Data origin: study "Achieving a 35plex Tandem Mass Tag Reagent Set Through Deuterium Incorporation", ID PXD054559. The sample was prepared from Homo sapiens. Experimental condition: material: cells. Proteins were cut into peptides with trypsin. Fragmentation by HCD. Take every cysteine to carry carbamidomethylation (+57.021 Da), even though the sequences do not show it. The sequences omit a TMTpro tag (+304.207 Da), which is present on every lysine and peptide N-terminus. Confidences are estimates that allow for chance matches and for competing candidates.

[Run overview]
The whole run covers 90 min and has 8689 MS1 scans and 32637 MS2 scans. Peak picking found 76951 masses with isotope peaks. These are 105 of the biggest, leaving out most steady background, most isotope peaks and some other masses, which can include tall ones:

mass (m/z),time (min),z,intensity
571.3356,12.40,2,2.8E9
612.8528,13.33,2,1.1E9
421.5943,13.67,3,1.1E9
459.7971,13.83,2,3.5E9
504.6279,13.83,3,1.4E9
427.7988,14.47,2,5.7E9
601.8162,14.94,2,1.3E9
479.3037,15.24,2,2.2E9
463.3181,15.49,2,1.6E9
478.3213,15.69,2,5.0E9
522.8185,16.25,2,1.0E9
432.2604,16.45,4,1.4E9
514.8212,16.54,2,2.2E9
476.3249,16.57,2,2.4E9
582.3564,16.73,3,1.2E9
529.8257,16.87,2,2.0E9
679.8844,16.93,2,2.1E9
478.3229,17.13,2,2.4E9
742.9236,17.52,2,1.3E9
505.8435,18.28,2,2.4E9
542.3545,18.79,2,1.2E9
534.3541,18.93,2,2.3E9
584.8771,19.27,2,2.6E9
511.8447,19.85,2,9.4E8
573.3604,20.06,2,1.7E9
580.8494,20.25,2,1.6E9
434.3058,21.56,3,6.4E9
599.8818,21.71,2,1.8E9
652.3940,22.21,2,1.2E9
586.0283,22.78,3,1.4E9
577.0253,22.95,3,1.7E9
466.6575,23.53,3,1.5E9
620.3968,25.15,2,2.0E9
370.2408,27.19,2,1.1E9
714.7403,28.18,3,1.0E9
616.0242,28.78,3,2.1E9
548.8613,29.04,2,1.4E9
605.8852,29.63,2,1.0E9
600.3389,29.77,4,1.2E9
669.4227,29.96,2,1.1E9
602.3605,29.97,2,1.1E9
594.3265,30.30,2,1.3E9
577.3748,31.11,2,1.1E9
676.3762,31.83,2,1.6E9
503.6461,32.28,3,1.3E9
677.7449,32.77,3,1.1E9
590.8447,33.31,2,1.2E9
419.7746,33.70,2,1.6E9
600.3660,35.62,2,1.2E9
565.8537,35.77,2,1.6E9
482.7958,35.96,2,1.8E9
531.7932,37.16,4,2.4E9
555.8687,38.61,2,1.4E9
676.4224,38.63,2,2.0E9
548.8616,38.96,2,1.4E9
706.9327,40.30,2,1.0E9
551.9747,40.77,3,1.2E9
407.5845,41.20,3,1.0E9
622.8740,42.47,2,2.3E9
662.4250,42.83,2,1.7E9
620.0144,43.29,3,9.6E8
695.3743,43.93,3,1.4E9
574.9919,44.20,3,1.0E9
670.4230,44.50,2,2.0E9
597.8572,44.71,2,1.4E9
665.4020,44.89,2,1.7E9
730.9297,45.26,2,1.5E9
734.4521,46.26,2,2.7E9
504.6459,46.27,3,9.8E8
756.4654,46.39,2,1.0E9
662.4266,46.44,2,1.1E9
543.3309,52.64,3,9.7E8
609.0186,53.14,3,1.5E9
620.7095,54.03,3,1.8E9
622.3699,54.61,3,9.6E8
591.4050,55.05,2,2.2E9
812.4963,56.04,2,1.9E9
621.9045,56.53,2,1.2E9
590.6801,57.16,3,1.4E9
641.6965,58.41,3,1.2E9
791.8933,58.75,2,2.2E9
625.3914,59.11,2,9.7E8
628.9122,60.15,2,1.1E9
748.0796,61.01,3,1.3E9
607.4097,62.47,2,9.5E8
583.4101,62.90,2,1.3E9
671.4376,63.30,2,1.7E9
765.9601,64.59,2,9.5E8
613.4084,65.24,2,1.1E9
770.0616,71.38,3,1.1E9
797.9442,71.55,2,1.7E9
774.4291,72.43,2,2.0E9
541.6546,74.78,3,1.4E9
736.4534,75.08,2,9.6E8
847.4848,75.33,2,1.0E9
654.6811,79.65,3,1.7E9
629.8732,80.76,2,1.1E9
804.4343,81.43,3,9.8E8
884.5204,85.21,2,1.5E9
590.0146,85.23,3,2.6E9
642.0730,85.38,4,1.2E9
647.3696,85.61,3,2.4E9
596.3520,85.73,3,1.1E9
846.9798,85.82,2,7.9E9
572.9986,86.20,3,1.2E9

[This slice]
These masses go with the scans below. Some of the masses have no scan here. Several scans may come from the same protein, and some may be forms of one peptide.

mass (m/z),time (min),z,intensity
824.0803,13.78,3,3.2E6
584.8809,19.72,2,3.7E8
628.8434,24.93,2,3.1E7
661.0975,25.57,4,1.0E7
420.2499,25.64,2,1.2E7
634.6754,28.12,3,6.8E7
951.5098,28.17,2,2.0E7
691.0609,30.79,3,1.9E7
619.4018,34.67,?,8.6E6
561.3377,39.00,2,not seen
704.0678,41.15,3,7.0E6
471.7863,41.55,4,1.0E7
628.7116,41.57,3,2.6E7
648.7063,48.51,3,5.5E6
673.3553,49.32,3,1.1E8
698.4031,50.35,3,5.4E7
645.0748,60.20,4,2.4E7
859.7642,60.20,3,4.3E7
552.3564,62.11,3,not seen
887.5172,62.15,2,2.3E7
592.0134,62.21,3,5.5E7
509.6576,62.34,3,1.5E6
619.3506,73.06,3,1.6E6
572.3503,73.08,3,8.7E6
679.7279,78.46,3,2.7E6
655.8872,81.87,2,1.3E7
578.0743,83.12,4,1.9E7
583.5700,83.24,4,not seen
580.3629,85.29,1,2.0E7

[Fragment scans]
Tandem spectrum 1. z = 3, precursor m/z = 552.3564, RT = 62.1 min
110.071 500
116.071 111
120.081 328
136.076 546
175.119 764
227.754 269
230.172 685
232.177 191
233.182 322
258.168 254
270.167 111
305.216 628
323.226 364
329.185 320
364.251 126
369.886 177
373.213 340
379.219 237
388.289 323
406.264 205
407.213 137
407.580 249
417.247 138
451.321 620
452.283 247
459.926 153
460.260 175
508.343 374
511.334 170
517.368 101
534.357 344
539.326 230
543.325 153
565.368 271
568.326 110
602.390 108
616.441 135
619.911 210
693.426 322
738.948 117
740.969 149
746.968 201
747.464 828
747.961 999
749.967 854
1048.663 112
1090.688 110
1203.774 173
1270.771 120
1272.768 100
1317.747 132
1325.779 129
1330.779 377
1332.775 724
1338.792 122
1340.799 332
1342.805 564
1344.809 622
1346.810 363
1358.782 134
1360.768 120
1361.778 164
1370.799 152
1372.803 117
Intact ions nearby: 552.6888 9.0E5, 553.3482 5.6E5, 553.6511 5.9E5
Fragment matches: imm F at 120.081, y1 at 175.119, tag ion at 305.216, y3 at 417.247, b1 at 452.283, b2 at 565.368, y7++ at 602.390, b5++ at 619.911, b3 at 693.426, b7++ at 740.969, y6 at 1090.688, y7 at 1203.774
Call: FIQLKLER
Match confidence: highly likely
Lower-ranked matches: none in contention
From: Pumilio homolog 1 (PUM1, Q14671)

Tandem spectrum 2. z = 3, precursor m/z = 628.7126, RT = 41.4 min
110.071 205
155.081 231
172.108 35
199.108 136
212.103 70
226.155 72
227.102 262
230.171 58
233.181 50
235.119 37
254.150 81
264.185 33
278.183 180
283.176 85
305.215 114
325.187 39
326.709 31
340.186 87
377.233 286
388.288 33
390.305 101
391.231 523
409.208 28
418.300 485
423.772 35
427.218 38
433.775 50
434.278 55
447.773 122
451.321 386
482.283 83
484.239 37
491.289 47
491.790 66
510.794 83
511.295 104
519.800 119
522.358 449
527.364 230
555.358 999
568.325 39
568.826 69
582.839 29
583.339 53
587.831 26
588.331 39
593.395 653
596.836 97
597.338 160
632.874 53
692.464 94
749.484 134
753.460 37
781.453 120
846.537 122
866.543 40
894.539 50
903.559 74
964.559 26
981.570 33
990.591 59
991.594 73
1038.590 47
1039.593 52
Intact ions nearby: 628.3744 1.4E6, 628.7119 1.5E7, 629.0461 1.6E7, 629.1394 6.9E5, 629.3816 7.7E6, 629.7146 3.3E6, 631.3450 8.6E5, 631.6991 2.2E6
Fragment matches: imm H at 110.071, int. GP at 155.081, int. PE-CO at 199.108, int. GPG at 212.103, int. PE at 227.102, int. HP at 235.119, int. PGV at 254.150, b2++ at 278.183, tag ion at 305.215, int. PGVA at 325.187, b3++ at 326.709, int. PEL at 340.186, a1 at 390.305, b4++ at 391.231, b1 at 418.300, y6++ at 423.772, int. PELS at 427.218, b5++ at 447.773, y1 at 451.321, b6-H2O++ at 482.283, int. PELSG at 484.239, b6++ at 491.289, b7-H2O++ at 510.794, b7-H2O++ isotope at 511.295, b7++ at 519.800, y2 at 522.358, a2 at 527.364, b2 at 555.358, b8++ at 568.325, b9-H2O++ at 587.831, y3 at 593.395, b9++ at 596.836, y4 at 692.464, y5 at 749.484, a4 at 753.460, b4 at 781.453, y6 at 846.537, a5 at 866.543, b5 at 894.539, y7 at 903.559, b6 at 981.570, y8 at 990.591, y8 isotope at 991.594, b7 at 1038.590, b7 isotope at 1039.593
Call: LHPELSGPGVAAK
Match confidence: almost certain
Lower-ranked matches: none in contention
From: Zinc finger protein 787 (ZNF787, Q6DD87)

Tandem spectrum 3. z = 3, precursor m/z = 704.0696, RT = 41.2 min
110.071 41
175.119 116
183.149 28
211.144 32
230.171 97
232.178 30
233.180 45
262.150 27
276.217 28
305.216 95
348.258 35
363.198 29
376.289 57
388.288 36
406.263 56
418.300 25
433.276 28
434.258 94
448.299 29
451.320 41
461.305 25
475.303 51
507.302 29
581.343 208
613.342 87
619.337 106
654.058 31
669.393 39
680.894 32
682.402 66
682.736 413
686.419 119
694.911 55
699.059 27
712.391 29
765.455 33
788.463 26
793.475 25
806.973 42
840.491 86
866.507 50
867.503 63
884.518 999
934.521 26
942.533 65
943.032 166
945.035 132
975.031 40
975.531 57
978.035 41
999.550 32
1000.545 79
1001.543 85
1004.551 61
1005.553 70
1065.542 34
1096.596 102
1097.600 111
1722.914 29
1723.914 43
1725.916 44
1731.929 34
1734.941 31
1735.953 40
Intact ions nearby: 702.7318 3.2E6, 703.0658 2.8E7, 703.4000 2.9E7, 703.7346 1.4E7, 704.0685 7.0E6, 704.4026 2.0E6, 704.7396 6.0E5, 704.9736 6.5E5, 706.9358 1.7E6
Fragment matches: y1 at 175.119, y2 at 262.150, tag ion at 305.216, y3 at 363.198, a1 at 406.263, b1 at 434.258, b3++ at 507.302, b5++ at 613.342, y6-NH3 at 669.393, prec-CH4SO+++ at 682.402, prec-CH4SO+++ isotope at 682.736, y6 at 686.419, b7++ at 712.391, y8-H2O at 866.507, y8-H2O isotope at 867.503, y8 at 884.518, y9 at 999.550, y10 at 1096.596, y10 isotope at 1097.600
Call: EM[Oxidation]KPDPTPLLTSR with an M+1 precursor
Match confidence: almost certain
Lower-ranked matches: none in contention
From: Activating signal cointegrator 1 complex subunit 2 (ASCC2, Q9H1I8)

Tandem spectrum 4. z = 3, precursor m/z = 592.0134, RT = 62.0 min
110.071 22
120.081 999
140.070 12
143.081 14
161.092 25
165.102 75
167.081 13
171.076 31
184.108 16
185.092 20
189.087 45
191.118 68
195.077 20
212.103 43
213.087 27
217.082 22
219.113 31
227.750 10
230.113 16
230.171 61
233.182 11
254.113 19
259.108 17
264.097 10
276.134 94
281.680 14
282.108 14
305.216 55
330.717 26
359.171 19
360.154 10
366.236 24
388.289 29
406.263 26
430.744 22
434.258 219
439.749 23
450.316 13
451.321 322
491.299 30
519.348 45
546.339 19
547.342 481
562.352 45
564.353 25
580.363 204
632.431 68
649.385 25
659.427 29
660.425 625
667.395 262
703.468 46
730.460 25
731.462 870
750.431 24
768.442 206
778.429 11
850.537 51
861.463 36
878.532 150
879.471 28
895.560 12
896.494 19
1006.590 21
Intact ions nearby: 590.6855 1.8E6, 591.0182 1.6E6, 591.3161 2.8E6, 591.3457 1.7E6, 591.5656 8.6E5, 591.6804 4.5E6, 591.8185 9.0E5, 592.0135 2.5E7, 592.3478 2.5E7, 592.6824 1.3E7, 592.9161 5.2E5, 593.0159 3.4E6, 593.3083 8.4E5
Fragment matches: imm F at 120.081, int. TS-CO at 161.092, int. TS-H2O at 171.076, int. TS at 189.087, int. AF-CO at 191.118, int. QT-H2O at 212.103, int. SE at 217.082, int. AF at 219.113, int. QT at 230.113, int. FQ at 276.134, y2-H2O++ at 281.680, tag ion at 305.216, a1 at 406.263, b1 at 434.258, y5-H2O++ at 439.749, y1 at 451.321, a2 at 519.348, b2 at 547.342, y2-H2O at 562.352, y2 at 580.363, a3 at 632.431, y3-H2O at 649.385, b3 at 660.425, y3 at 667.395, a4 at 703.468, b4 at 731.462, y4-H2O at 750.431, y4 at 768.442, a5 at 850.537, b5 at 878.532, y5-NH3 at 879.471, y5 at 896.494, b6 at 1006.590
Call: ELLAFQTSEK
Match confidence: almost certain
Lower-ranked matches: none in contention
From: Ubiquitin carboxyl-terminal hydrolase 9X (USP9X, Q93008) (or a close relative)

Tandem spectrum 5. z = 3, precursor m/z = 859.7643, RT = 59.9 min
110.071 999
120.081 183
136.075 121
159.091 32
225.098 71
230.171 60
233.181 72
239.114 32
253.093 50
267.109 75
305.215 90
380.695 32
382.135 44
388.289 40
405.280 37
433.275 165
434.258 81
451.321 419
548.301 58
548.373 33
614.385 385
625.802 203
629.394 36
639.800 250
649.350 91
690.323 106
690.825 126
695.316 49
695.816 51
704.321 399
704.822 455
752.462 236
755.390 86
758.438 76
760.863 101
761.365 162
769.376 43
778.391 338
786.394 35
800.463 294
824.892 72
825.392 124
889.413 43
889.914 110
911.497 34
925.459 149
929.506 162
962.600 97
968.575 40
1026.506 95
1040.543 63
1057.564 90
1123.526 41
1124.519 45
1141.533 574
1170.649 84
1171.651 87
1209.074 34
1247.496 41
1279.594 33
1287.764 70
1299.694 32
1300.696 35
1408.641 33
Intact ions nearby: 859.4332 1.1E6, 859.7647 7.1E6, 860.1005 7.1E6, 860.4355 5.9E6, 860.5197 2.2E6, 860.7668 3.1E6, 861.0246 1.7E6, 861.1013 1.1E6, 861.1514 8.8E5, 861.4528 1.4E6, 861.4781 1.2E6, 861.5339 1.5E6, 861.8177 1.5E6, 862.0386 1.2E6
Fragment matches: imm H at 110.071, imm F at 120.081, imm Y at 136.075, imm W at 159.091, int. DH-CO at 225.098, int. HE-CO at 239.114, int. DH at 253.093, int. HE at 267.109, tag ion at 305.215, int. DHE at 382.135, b1 at 434.258, y1 at 451.321, b2 at 548.301, y2 at 614.385, b8++ at 639.800, b3 at 649.350, b9-H2O++ at 695.316, b9-H2O++ isotope at 695.816, b9++ at 704.321, b9++ isotope at 704.822, b10++ at 760.863, b4-NH3 at 761.365, b4 at 778.391, y3 at 800.463, b11++ at 824.892, b11++ isotope at 825.392, b12++ at 889.413, y4-H2O at 911.497, b5 at 925.459, y4 at 929.506, b6 at 1026.506, y5-NH3 at 1040.543, y5 at 1057.564, b7-H2O at 1123.526, b7-H2O isotope at 1124.519, b7 at 1141.533, y6 at 1170.649, y6 isotope at 1171.651, y7 at 1299.694, y7 isotope at 1300.696
Call: ENTEFTDHELQEWYK
Match confidence: almost certain
Lower-ranked matches: none in contention
From: Hippocalcin-like protein 1 (HPCAL1, P37235)

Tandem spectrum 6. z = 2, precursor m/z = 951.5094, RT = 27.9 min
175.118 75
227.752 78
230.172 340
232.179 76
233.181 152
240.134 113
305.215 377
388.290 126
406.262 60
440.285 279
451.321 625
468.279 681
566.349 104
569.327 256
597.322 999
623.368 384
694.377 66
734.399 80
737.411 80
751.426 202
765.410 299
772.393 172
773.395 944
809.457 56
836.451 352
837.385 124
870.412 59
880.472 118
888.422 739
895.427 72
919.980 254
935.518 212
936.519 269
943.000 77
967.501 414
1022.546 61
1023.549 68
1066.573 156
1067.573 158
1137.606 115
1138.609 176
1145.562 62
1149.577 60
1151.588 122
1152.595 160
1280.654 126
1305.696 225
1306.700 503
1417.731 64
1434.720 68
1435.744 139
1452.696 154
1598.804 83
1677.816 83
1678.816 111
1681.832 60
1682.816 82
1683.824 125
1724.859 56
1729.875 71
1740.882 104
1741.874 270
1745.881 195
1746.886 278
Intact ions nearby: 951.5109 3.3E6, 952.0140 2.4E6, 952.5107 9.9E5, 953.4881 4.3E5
Fragment matches: int. PAA at 240.134, tag ion at 305.215, a1 at 440.285, y1 at 451.321, b1 at 468.279, y2 at 566.349, a2 at 569.327, b2 at 597.322, y3 at 623.368, b3 at 694.377, y4-NH3 at 734.399, y4 at 751.426, b4 at 765.410, b5 at 836.451, y5 at 880.472, b6 at 935.518, prec-NH3++ at 943.000, y6 at 967.501, b7 at 1022.546, b7 isotope at 1023.549, y7 at 1066.573, y7 isotope at 1067.573, y8 at 1137.606, b8 at 1151.588, b8 isotope at 1152.595, y10 at 1305.696, y11-NH3 at 1417.731
Call: YEPAAVSEQGDK
Match confidence: almost certain
Lower-ranked matches: none in contention
From: Sodium/potassium-transporting ATPase subunit alpha-1 (ATP1A1, P05023)

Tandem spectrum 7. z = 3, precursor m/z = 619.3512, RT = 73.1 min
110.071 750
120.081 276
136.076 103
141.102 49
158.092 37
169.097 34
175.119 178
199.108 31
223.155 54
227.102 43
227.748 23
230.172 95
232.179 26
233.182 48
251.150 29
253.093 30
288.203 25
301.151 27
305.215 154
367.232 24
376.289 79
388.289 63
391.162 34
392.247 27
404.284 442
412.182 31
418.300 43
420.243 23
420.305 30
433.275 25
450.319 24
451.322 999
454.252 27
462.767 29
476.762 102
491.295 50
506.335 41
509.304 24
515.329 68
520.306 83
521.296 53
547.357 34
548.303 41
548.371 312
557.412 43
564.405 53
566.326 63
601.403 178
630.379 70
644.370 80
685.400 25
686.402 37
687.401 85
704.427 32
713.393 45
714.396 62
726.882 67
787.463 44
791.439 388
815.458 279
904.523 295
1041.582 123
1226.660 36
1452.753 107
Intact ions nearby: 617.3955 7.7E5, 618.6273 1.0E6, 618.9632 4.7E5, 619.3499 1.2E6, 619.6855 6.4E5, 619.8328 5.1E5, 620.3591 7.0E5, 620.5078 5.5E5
Fragment matches: imm H at 110.071, imm F at 120.081, y1-NH3 at 158.092, y1 at 175.119, int. PE-CO at 199.108, int. HL-CO at 223.155, int. PE at 227.102, int. HL at 251.150, y2 at 288.203, tag ion at 305.215, a1 at 376.289, int. FEN at 391.162, b1 at 404.284, int. PEGQ at 412.182, b6++ at 476.762, y4 at 515.329, y8++ at 521.296, b3 at 630.379, y5 at 644.370, b4 at 687.401, y12++ at 726.882, a5 at 787.463, y6 at 791.439, b5 at 815.458, y7 at 904.523, y8 at 1041.582, y10 at 1226.660, y12 at 1452.753
Call: VPEGQHLFENLLR
Match confidence: almost certain
Lower-ranked matches: none in contention
From: Nesprin-3 (SYNE3, Q6ZMZ3)

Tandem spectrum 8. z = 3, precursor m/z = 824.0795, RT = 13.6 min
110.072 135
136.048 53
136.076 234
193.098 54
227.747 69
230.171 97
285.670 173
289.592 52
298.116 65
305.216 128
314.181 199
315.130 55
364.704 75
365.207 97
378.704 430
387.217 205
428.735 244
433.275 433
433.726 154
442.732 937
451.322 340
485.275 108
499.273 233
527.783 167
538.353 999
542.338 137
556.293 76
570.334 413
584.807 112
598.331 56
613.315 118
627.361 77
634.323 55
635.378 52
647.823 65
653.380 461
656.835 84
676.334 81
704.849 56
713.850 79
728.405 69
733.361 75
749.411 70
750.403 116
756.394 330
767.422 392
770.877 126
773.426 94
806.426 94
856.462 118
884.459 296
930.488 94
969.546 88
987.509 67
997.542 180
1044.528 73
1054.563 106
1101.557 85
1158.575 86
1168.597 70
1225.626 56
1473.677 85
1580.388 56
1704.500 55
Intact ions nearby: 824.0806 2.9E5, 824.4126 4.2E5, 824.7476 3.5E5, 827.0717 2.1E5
Fragment matches: imm H at 110.072, imm Y at 136.076, b2++ at 285.670, tag ion at 305.216, b3++ at 314.181, int. GEQ at 315.130, b4++ at 378.704, b1 at 433.275, b5-H2O++ at 433.726, b5++ at 442.732, y1 at 451.322, b6++ at 499.273, b7++ at 527.783, y2 at 538.353, a2 at 542.338, b8++ at 556.293, b2 at 570.334, b9++ at 584.807, b10++ at 613.315, b3 at 627.361, y3-H2O at 635.378, b11-H2O++ at 647.823, y3 at 653.380, b11++ at 656.835, b12-H2O++ at 676.334, b13-H2O++ at 704.849, b13++ at 713.850, a4 at 728.405, b14-H2O++ at 733.361, y4-H2O at 749.411, y4-NH3 at 750.403, b4 at 756.394, y4 at 767.422, b15++ at 770.877, a5 at 856.462, b5 at 884.459, y5 at 930.488, a6 at 969.546, y6 at 987.509, b6 at 997.542, y7 at 1044.528, b7 at 1054.563, y8 at 1101.557, y9 at 1158.575, b9 at 1168.597, b10 at 1225.626, y14 at 1473.677
Call: QHGEQLGGGGSGGGGYNN[Deamidated]SK
Match confidence: almost certain
Lower-ranked matches: none in contention
From: Pumilio homolog 1 (PUM1, Q14671)

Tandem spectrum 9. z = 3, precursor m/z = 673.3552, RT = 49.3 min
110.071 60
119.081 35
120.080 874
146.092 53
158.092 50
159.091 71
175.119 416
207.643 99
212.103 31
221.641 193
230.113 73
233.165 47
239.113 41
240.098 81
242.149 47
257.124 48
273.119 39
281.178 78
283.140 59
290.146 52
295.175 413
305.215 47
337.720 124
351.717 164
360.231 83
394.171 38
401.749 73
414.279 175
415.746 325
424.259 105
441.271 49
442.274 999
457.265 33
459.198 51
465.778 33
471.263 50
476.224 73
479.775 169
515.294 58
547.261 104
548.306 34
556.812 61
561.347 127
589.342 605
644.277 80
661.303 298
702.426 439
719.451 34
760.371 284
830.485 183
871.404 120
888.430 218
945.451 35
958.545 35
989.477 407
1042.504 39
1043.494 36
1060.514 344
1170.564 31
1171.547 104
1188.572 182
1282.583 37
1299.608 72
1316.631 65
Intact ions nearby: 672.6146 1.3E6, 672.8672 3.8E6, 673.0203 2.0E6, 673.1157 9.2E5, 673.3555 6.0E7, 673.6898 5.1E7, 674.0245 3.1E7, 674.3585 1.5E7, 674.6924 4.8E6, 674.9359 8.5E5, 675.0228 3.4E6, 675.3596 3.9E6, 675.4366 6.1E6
Fragment matches: imm H at 110.071, imm F at 120.080, y1-NH3 at 158.092, imm W at 159.091, y1 at 175.119, int. TQ-H2O at 212.103, b1++ at 221.641, int. TQ at 230.113, int. LQ at 242.149, int. QQ at 257.124, y2-NH3 at 273.119, y2 at 290.146, b2++ at 295.175, tag ion at 305.215, b3++ at 351.717, a1 at 414.279, b4++ at 415.746, b1 at 442.274, y3-NH3 at 459.198, b5-NH3++ at 471.263, y3 at 476.224, b5++ at 479.775, b6++ at 515.294, y4 at 547.261, b7-H2O++ at 556.812, a2 at 561.347, b2 at 589.342, y5-NH3 at 644.277, y5 at 661.303, b3 at 702.426, y6 at 760.371, b4 at 830.485, y7-NH3 at 871.404, y7 at 888.430, b5 at 958.545, y8 at 989.477, y9-H2O at 1042.504, y9-NH3 at 1043.494, y9 at 1060.514, y10-H2O at 1170.564, y10-NH3 at 1171.547, y10 at 1188.572, y11-NH3 at 1299.608, y11 at 1316.631
Call: HFLQQATQVNAWDR
Match confidence: almost certain
Lower-ranked matches: none in contention
From: Nuclear pore glycoprotein p62 (NUP62, P37198)

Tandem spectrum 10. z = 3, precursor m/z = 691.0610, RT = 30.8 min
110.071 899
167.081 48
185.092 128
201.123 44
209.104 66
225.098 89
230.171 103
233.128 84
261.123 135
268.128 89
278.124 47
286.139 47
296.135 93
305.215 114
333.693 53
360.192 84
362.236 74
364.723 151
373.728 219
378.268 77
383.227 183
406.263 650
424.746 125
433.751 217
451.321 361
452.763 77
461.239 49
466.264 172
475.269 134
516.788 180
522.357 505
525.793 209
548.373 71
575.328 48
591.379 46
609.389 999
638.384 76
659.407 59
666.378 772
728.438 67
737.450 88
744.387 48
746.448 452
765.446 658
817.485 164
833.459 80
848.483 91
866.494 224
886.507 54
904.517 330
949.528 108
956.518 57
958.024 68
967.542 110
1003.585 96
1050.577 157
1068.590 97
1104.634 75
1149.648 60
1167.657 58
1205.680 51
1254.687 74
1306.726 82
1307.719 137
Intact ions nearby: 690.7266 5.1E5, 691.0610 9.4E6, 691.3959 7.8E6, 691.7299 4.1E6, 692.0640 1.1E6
Fragment matches: imm H at 110.071, int. VT at 201.123, int. AH at 209.104, int. HS at 225.098, int. PY-CO at 233.128, int. PY at 261.123, int. SAH-H2O at 278.124, int. SAH at 296.135, tag ion at 305.215, int. PYV at 360.192, y4-H2O++ at 364.723, y4++ at 373.728, a1 at 378.268, b1 at 406.263, y1 at 451.321, y6++ at 452.763, int. PYVT at 461.239, y2 at 522.357, y3-H2O at 591.379, y3 at 609.389, a3 at 638.384, b3 at 666.378, y4-H2O at 728.438, a4 at 737.450, y4 at 746.448, b4 at 765.446, y5 at 817.485, y13++ at 833.459, b5-H2O at 848.483, b5 at 866.494, y6-H2O at 886.507, y6 at 904.517, b6-H2O at 949.528, b6 at 967.542, y7 at 1003.585, b7-H2O at 1050.577, b7 at 1068.590, y8 at 1104.634, b8-H2O at 1149.648, b8 at 1167.657, y9 at 1205.680, b9 at 1254.687, y10 at 1306.726, b10-H2O at 1307.719
Call: TPYVTTTVSAHSAK
Match confidence: almost certain
Lower-ranked matches: none in contention
From: Gamma-tubulin complex component 2 (TUBGCP2, Q9BSJ2)

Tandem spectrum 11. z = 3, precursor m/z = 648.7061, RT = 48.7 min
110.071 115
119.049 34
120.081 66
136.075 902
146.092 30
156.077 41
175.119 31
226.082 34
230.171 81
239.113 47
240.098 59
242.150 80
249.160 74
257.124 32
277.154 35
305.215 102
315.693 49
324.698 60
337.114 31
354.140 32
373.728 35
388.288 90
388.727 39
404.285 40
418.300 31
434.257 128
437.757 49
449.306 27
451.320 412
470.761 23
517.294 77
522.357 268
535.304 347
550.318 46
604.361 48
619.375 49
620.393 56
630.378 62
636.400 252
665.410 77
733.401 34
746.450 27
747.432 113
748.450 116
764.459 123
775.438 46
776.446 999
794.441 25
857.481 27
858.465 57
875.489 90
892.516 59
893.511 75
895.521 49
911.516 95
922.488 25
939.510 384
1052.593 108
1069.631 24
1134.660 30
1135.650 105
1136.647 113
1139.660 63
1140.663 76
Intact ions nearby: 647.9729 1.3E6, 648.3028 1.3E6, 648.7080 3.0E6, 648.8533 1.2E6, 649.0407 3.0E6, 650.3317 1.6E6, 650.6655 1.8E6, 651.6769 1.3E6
Fragment matches: imm Y at 136.075, int. LQ at 242.150, int. YL-CO at 249.160, int. QQ at 257.124, int. YL at 277.154, tag ion at 305.215, b1 at 434.257, y1 at 451.320, b2-H2O at 517.294, y2 at 522.357, b2 at 535.304, y3-NH3 at 619.375, a3 at 620.393, b3-H2O at 630.378, y3 at 636.400, y4-H2O at 746.450, y4-NH3 at 747.432, a4 at 748.450, y4 at 764.459, b4 at 776.446, y5-NH3 at 875.489, y5 at 892.516, a5 at 911.516, b5-NH3 at 922.488, b5 at 939.510, b6 at 1052.593
Call: ETLQYLQQNAK
Match confidence: almost certain
Lower-ranked matches: none in contention
From: Gamma-tubulin complex component 2 (TUBGCP2, Q9BSJ2)

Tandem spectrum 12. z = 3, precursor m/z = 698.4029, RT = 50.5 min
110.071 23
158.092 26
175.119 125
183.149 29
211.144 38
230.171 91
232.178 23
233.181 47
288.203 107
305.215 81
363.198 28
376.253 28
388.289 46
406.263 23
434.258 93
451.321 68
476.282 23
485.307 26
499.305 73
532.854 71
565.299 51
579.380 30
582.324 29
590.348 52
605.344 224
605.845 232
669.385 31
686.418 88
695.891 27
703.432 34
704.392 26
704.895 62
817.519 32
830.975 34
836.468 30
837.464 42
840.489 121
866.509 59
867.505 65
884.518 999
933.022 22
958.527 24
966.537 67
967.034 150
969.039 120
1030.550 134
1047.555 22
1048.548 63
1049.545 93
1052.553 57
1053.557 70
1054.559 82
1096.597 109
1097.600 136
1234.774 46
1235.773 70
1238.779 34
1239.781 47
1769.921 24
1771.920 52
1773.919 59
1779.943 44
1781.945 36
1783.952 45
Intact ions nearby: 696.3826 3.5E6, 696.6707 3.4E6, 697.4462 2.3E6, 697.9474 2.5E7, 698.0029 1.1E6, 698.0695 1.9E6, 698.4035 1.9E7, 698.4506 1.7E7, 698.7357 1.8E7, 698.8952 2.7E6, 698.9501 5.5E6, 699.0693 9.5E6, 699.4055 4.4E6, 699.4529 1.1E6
Fragment matches: y1-NH3 at 158.092, y1 at 175.119, int. PL-CO at 183.149, int. PL at 211.144, tag ion at 305.215, y3 at 363.198, a1 at 406.263, b1 at 434.258, y4 at 476.282, b3++ at 499.305, b2 at 565.299, b5++ at 605.344, b5++ isotope at 605.845, y6-NH3 at 669.385, y6 at 686.418, b7++ at 704.392, y8-H2O at 866.509, y8-H2O isotope at 867.505, y8 at 884.518, y10 at 1096.597, y10 isotope at 1097.600
Call: EMKPDPTPLLTSR
Match confidence: almost certain
Lower-ranked matches: none in contention
From: Activating signal cointegrator 1 complex subunit 2 (ASCC2, Q9H1I8)

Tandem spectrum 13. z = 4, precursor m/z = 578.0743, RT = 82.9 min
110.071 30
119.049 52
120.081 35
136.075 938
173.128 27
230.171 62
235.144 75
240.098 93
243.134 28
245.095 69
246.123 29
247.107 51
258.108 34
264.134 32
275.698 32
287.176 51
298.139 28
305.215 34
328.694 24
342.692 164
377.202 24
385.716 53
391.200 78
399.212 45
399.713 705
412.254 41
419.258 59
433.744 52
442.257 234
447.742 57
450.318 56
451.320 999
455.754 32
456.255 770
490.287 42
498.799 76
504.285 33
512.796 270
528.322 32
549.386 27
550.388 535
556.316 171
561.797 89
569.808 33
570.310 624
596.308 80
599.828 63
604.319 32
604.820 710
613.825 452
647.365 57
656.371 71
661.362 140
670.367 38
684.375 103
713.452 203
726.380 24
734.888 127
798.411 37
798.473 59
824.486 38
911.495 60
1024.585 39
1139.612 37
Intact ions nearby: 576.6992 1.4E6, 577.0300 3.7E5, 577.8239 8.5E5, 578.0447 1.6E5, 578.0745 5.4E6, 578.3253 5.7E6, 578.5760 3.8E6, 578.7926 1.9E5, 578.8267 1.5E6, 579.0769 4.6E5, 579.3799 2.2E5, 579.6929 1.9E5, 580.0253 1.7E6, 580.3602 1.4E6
Fragment matches: imm H at 110.071, imm Y at 136.075, int. EQ-H2O at 240.098, int. LE at 243.134, int. EQ at 258.108, y2++ at 275.698, tag ion at 305.215, b3++ at 342.692, b4-NH3++ at 391.200, b4++ at 399.713, b1 at 419.258, b5-NH3++ at 447.742, y1 at 451.320, b5++ at 456.255, b6-NH3++ at 504.285, b6++ at 512.796, a2 at 528.322, y2 at 550.388, b2 at 556.316, b7-NH3++ at 561.797, b7++ at 570.310, b8-H2O++ at 604.820, b8++ at 613.825, b9-H2O++ at 661.362, b9++ at 670.367, b3 at 684.375, y3 at 713.452, b10-NH3++ at 726.380, b10++ at 734.888, b4 at 798.411, y4-NH3 at 824.486, b5 at 911.495, b6 at 1024.585, b7 at 1139.612
Call: NHQNLLDSLEQYVK
Match confidence: almost certain
Lower-ranked matches: none in contention
From: Ubiquitin carboxyl-terminal hydrolase 9X (USP9X, Q93008)

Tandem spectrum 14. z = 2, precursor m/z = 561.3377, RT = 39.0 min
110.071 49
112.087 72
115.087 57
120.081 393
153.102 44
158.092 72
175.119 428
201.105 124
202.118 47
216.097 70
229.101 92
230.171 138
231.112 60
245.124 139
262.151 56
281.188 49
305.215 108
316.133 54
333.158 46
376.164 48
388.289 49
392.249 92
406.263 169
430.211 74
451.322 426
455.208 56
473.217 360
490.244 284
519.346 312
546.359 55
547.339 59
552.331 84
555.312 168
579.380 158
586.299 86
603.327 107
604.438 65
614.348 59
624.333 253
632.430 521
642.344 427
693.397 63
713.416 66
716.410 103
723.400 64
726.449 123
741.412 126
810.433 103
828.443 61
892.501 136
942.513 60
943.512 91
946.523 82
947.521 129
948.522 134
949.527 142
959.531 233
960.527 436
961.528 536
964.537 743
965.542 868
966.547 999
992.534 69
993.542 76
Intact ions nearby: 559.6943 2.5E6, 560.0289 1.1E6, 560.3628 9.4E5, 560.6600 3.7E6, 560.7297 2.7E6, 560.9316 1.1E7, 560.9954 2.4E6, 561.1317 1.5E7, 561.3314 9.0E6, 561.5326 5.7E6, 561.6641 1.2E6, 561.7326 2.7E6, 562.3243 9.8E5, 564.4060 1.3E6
Fragment matches: imm R-NH3 at 112.087, y1-NH3 at 158.092, y1 at 175.119, y2-NH3 at 245.124, y2 at 262.151, tag ion at 305.215, int. PMS at 316.133, y3-NH3 at 376.164, b1 at 406.263, y4-NH3 at 473.217, y4 at 490.244, b2 at 519.346, prec-H2O++ at 552.331, y5-NH3 at 586.299, y5 at 603.327, a3 at 604.438, b3 at 632.430, y6 at 716.410
Call: TILPMSR
Match confidence: highly likely
Lower-ranked matches: none in contention
From: Ubiquitin carboxyl-terminal hydrolase 9X (USP9X, Q93008)

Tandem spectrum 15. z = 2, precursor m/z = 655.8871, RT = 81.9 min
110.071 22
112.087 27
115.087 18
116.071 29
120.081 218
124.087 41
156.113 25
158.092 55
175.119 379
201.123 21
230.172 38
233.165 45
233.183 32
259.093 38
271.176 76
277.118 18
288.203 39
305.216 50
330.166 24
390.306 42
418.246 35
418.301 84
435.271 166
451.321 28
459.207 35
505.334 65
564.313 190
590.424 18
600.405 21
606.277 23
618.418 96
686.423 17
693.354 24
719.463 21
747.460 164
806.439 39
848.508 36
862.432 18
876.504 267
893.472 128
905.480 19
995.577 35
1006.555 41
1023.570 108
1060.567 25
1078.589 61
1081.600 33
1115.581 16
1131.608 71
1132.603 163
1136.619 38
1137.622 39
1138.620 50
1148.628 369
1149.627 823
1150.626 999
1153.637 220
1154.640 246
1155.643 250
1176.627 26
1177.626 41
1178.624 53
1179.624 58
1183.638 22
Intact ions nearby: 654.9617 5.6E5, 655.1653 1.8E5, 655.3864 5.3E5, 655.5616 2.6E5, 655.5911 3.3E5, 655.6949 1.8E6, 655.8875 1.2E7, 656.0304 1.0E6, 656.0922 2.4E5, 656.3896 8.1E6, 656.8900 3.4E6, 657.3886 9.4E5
Fragment matches: imm R-NH3 at 112.087, imm F at 120.081, y1-NH3 at 158.092, y1 at 175.119, y2-NH3 at 271.176, y2 at 288.203, tag ion at 305.216, int. SLE at 330.166, a1 at 390.306, y3-NH3 at 418.246, b1 at 418.301, y3 at 435.271, int. SLEE at 459.207, b2 at 505.334, y4 at 564.313, a3 at 590.424, b3-H2O at 600.405, b3 at 618.418, y5 at 693.354, a4 at 719.463, b4 at 747.460, y6 at 806.439, a5 at 848.508, b5 at 876.504, y7 at 893.472, a6 at 995.577, b6 at 1023.570
Call: LSLEEFIR
Match confidence: almost certain
Lower-ranked matches: none in contention
From: Hippocalcin-like protein 1 (HPCAL1, P37235) (or a close relative)

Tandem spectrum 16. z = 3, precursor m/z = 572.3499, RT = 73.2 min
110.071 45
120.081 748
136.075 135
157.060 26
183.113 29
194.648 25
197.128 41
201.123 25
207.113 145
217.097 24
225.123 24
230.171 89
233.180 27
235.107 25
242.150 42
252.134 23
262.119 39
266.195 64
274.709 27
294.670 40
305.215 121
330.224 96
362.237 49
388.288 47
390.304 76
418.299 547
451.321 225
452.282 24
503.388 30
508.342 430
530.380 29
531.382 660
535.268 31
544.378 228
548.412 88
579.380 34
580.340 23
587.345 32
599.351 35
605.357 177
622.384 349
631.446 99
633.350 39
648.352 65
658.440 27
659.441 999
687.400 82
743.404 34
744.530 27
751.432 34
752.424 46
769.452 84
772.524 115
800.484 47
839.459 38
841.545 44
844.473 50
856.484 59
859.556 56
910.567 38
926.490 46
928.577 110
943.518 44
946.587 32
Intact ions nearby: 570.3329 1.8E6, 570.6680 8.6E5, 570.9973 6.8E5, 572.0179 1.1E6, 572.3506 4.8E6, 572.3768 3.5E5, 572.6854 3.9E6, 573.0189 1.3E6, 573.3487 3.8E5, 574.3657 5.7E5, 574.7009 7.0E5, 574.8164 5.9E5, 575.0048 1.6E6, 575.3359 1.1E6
Fragment matches: imm F at 120.081, int. IS-H2O at 183.113, int. IS at 201.123, int. SF-CO at 207.113, int. SF-H2O at 217.097, int. SF at 235.107, int. LQ at 242.150, int. FN at 262.119, tag ion at 305.215, a1 at 390.304, b1 at 418.299, y1 at 451.321, a2 at 503.388, y2 at 508.342, b2 at 531.382, y3-NH3 at 605.357, y3 at 622.384, a3 at 631.446, b3 at 659.441, a4 at 744.530, y4-NH3 at 752.424, y4 at 769.452, b4 at 772.524, y5-NH3 at 839.459, b5-H2O at 841.545, y5 at 856.484, b5 at 859.556, y6-NH3 at 926.490, b6-H2O at 928.577, y6 at 943.518, b6 at 946.587
Call: LLQISSFNGK
Match confidence: almost certain
Lower-ranked matches: none in contention
From: Ubiquitin carboxyl-terminal hydrolase 9X (USP9X, Q93008) (or a close relative)

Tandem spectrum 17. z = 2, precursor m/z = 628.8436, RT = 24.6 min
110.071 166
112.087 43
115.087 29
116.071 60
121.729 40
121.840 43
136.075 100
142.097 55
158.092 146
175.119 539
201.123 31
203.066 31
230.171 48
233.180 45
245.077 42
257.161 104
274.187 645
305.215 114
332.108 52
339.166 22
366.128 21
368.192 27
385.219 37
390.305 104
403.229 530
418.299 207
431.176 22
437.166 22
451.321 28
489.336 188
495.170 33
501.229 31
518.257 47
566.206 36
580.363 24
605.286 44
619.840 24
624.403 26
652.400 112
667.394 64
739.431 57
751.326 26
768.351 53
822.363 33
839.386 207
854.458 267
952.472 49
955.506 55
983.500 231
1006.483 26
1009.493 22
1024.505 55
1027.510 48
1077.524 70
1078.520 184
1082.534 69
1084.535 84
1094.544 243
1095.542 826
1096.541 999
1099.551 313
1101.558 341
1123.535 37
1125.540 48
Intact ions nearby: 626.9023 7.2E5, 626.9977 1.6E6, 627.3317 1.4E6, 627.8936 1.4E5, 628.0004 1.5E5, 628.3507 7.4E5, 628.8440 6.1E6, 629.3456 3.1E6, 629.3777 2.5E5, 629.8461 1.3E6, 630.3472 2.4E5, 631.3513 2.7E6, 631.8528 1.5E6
Fragment matches: imm R-NH3 at 112.087, imm Y at 136.075, y1-NH3 at 158.092, y1 at 175.119, int. SD at 203.066, int. DE at 245.077, y2-NH3 at 257.161, y2 at 274.187, tag ion at 305.215, int. SDE at 332.108, int. YSD at 366.128, y3-H2O at 385.219, a1 at 390.305, y3 at 403.229, b1 at 418.299, int. SDEV at 431.176, int. AYSD at 437.166, b2 at 489.336, int. YSDE at 495.170, y4-NH3 at 501.229, y4 at 518.257, y5 at 605.286, prec-H2O++ at 619.840, a3 at 624.403, b3 at 652.400, b4 at 739.431, y6-NH3 at 751.326, y6 at 768.351, y7-NH3 at 822.363, y7 at 839.386, b5 at 854.458, a6 at 955.506, b6 at 983.500
Call: IAYSDEVR
Match confidence: almost certain
Lower-ranked matches: none in contention
From: Vesicle transport through interaction with t-SNAREs homolog 1A (VTI1A, Q96AJ9)

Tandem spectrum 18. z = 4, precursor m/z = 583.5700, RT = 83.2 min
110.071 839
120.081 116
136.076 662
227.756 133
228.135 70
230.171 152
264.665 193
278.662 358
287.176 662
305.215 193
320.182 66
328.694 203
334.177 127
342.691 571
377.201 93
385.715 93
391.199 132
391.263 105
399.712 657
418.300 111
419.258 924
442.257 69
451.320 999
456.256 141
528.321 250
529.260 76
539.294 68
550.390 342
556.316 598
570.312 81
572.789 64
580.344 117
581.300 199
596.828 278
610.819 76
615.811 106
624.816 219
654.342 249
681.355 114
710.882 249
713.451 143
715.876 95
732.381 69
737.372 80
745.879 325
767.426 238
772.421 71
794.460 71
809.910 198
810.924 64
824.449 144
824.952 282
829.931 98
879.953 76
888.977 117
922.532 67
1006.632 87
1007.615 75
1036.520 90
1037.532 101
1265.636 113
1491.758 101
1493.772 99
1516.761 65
Compared with scan 13, this peptide measures about 21.98 Da heavier. Shared peaks include scan 13's b1, b2, b3++, b4++, b5++, y1, y2 and y3. Shifted by that mass, divided by the ion's charge: scan 13's b7++ to 581.300, b8++ to 624.816, b9++ to 681.355, b10++ to 745.879.
Fragment matches: imm H at 110.071, imm Y at 136.076, int. NL at 228.135, b2++ at 278.662, tag ion at 305.215, b3-NH3++ at 334.177, b3++ at 342.691, b4-NH3++ at 391.199, a1 at 391.263, b4++ at 399.712, b1 at 419.258, y1 at 451.320, b5++ at 456.256, a2 at 528.321, b2-NH3 at 539.294, y2 at 550.390, b2 at 556.316, b7-NH3++ at 572.789, b7++ at 581.300, b8-H2O++ at 615.811, b8++ at 624.816, y8++ at 654.342, b9++ at 681.355, y9++ at 710.882, y3 at 713.451, b10-NH3++ at 737.372, b10++ at 745.879, y10++ at 767.426, b11++ at 809.910, y11++ at 824.449, y11++ isotope at 824.952
Call: NHQNLLDSLEQYVK with a sodium ion in place of a proton (+21.982 Da) (unlocalised)
Match confidence: highly likely
Lower-ranked matches: none in contention
From: Ubiquitin carboxyl-terminal hydrolase 9X (USP9X, Q93008)

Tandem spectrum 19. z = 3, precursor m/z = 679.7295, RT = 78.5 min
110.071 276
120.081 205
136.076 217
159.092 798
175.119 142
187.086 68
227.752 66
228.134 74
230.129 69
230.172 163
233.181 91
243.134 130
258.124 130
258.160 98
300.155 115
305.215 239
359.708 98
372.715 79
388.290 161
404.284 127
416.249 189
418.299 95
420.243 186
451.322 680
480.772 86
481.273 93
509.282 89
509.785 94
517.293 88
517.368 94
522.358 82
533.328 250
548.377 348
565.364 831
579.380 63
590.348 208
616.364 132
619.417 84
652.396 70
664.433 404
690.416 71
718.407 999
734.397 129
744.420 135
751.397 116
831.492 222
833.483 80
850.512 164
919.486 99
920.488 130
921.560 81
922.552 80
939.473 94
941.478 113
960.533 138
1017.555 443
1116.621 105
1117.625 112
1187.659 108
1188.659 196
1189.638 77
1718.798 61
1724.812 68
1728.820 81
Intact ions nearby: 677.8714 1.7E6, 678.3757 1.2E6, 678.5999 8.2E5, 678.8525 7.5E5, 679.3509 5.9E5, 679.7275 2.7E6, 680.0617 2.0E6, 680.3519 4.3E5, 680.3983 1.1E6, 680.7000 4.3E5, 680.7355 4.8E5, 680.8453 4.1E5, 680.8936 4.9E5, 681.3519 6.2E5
Fragment matches: imm W at 159.092, int. GVA at 228.134, int. AW-CO at 230.129, int. LE at 243.134, int. AW at 258.124, int. LEG at 300.155, tag ion at 305.215, b1 at 420.243, y1 at 451.322, b2 at 533.328, y2 at 565.364, b3 at 590.348, y3 at 664.433, a4 at 690.416, b4 at 718.407, y11-NH3++ at 744.420, b5 at 831.492, y4-NH3 at 833.483, y4 at 850.512, b6 at 960.533, b7 at 1017.555, b8 at 1116.621, b8 isotope at 1117.625, b9 at 1187.659
Call: DLGQLEGVAWVNK
Match confidence: almost certain
Lower-ranked matches: none in contention
From: Interferon regulatory factor 3 (IRF3, Q14653)

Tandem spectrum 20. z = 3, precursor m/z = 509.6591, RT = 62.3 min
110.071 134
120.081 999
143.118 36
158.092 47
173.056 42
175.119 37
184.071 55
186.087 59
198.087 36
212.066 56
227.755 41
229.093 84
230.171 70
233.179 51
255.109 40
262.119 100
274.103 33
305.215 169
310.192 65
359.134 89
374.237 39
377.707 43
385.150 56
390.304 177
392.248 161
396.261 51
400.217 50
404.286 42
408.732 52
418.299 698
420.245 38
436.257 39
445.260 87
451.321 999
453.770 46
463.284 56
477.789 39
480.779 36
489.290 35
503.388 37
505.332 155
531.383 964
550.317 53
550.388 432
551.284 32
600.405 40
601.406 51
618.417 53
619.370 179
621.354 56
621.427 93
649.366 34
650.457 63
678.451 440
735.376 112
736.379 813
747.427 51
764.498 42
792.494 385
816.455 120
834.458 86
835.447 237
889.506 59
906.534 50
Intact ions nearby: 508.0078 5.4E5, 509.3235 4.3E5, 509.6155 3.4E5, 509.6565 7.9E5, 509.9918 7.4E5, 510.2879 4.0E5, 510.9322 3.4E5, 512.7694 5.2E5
Fragment matches: imm F at 120.081, int. NA-CO at 158.092, int. NA at 186.087, int. NN at 229.093, int. FN at 262.119, tag ion at 305.215, a1 at 390.304, b1 at 418.299, y1 at 451.321, a2 at 503.388, b2 at 531.383, y2 at 550.388, y3 at 621.427, a3 at 650.457, b3 at 678.451, a4 at 764.498, b4 at 792.494, b5-NH3 at 889.506, b5 at 906.534
Call: ILFNNAVK
Match confidence: almost certain
Lower-ranked matches: none in contention
From: Asparagine synthetase [glutamine-hydrolyzing] (ASNS, P08243)

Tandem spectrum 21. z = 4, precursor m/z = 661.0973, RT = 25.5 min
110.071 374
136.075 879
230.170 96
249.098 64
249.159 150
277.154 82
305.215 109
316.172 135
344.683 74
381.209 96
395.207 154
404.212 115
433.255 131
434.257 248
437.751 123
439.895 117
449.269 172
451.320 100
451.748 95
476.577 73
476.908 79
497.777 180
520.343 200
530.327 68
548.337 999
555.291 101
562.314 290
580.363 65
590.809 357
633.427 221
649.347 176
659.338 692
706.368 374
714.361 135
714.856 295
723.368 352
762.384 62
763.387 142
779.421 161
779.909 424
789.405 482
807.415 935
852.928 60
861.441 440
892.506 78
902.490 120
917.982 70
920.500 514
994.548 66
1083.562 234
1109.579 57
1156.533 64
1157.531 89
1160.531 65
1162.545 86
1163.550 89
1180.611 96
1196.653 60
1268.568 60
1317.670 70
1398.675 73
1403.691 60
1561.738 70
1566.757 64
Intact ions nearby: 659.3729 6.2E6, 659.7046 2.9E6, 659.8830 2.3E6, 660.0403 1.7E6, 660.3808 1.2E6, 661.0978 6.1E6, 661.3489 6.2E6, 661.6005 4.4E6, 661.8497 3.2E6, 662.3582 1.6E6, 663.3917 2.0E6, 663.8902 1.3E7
Fragment matches: imm H at 110.071, imm Y at 136.075, int. IY-CO at 249.159, int. IY at 277.154, tag ion at 305.215, y4++ at 433.255, b1 at 434.257, y8+++ at 439.895, y1 at 451.320, y5++ at 497.777, y6++ at 555.291, b2 at 562.314, y2 at 580.363, y7++ at 590.809, b3 at 649.347, y8++ at 659.338, b4 at 706.368, y9-H2O++ at 714.361, y9-NH3++ at 714.856, y9++ at 723.368, a5 at 779.421, y10++ at 779.909, b5-H2O at 789.405, b5 at 807.415, y11-NH3++ at 852.928, y11++ at 861.441, a6 at 892.506, b6-H2O at 902.490, y12++ at 917.982, b6 at 920.500, y5 at 994.548, b7 at 1083.562, y6 at 1109.579, y7 at 1180.611, b8 at 1196.653, y8 at 1317.670
Call: EQSGTIYLQHADEEREK
Match confidence: almost certain
Lower-ranked matches: none in contention
From: Nuclear pore glycoprotein p62 (NUP62, P37198)

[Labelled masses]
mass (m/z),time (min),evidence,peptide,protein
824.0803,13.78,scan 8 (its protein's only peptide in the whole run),QHGEQLGGGGSGGGGYNN[Deamidated]SK,PUM1 (rests on one peptide)
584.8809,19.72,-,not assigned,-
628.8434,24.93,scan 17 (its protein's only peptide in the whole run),IAYSDEVR,VTI1A (rests on one peptide)
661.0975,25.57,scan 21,EQSGTIYLQHADEEREK,NUP62
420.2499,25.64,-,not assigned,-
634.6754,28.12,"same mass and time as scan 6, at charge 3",YEPAAVSEQGDK,ATP1A1
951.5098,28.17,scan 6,YEPAAVSEQGDK,ATP1A1
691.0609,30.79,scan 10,TPYVTTTVSAHSAK,TUBGCP2
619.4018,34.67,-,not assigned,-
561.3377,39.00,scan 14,TILPMSR,USP9X
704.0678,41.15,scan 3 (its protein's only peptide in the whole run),EM[Oxidation]KPDPTPLLTSR with an M+1 precursor,ASCC2 (rests on one peptide)
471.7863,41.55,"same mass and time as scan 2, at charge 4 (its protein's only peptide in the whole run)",LHPELSGPGVAAK,ZNF787 (rests on one peptide)
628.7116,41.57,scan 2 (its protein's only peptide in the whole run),LHPELSGPGVAAK,ZNF787 (rests on one peptide)
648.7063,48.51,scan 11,ETLQYLQQNAK,TUBGCP2
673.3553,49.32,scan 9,HFLQQATQVNAWDR,NUP62
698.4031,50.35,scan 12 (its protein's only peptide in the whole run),EMKPDPTPLLTSR,ASCC2 (rests on one peptide)
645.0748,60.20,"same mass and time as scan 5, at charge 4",ENTEFTDHELQEWYK,HPCAL1
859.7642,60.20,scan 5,ENTEFTDHELQEWYK,HPCAL1
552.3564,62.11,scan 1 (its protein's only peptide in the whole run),FIQLKLER,PUM1 (rests on one peptide)
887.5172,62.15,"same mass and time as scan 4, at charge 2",ELLAFQTSEK,USP9X (or a close relative)
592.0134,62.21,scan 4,ELLAFQTSEK,USP9X (or a close relative)
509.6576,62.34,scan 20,ILFNNAVK,ASNS
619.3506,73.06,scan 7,VPEGQHLFENLLR,SYNE3
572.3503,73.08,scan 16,LLQISSFNGK,USP9X (or a close relative)
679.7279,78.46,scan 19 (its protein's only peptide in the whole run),DLGQLEGVAWVNK,IRF3 (rests on one peptide)
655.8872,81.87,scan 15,LSLEEFIR,HPCAL1 (or a close relative)
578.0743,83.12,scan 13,NHQNLLDSLEQYVK,USP9X
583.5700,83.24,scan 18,"NHQNLLDSLEQYVK and a sodium ion in place of a proton (+21.982 Da), position not fixed by the fragments",USP9X
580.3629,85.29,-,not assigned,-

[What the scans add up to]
- Scans 1 and 8: 2 peptides of Pumilio homolog 1 (PUM1, Q14671). These scans cover residues 88-107 and 865-872 of its 1186 residues.
- Scans 4, 13, 14, 16 and 18: 4 peptides of Ubiquitin carboxyl-terminal hydrolase 9X (USP9X, Q93008). These scans cover residues 342-351, 873-879, 1436-1445 and 1746-1759 of its 2554 residues. 2 of the peptides could also come from a close relative.
- Scans 5 and 15: 2 peptides of Hippocalcin-like protein 1 (HPCAL1, P37235). These scans cover residues 18-32 and 164-171 of its 193 residues. 1 of the peptides could also come from a close relative.
- Scans 9 and 21: 2 peptides of Nuclear pore glycoprotein p62 (NUP62, P37198). These scans cover residues 350-363 and 416-432 of its 522 residues.
- Scans 10 and 11: 2 peptides of Gamma-tubulin complex component 2 (TUBGCP2, Q9BSJ2). These scans cover residues 37-50 and 93-103 of its 902 residues.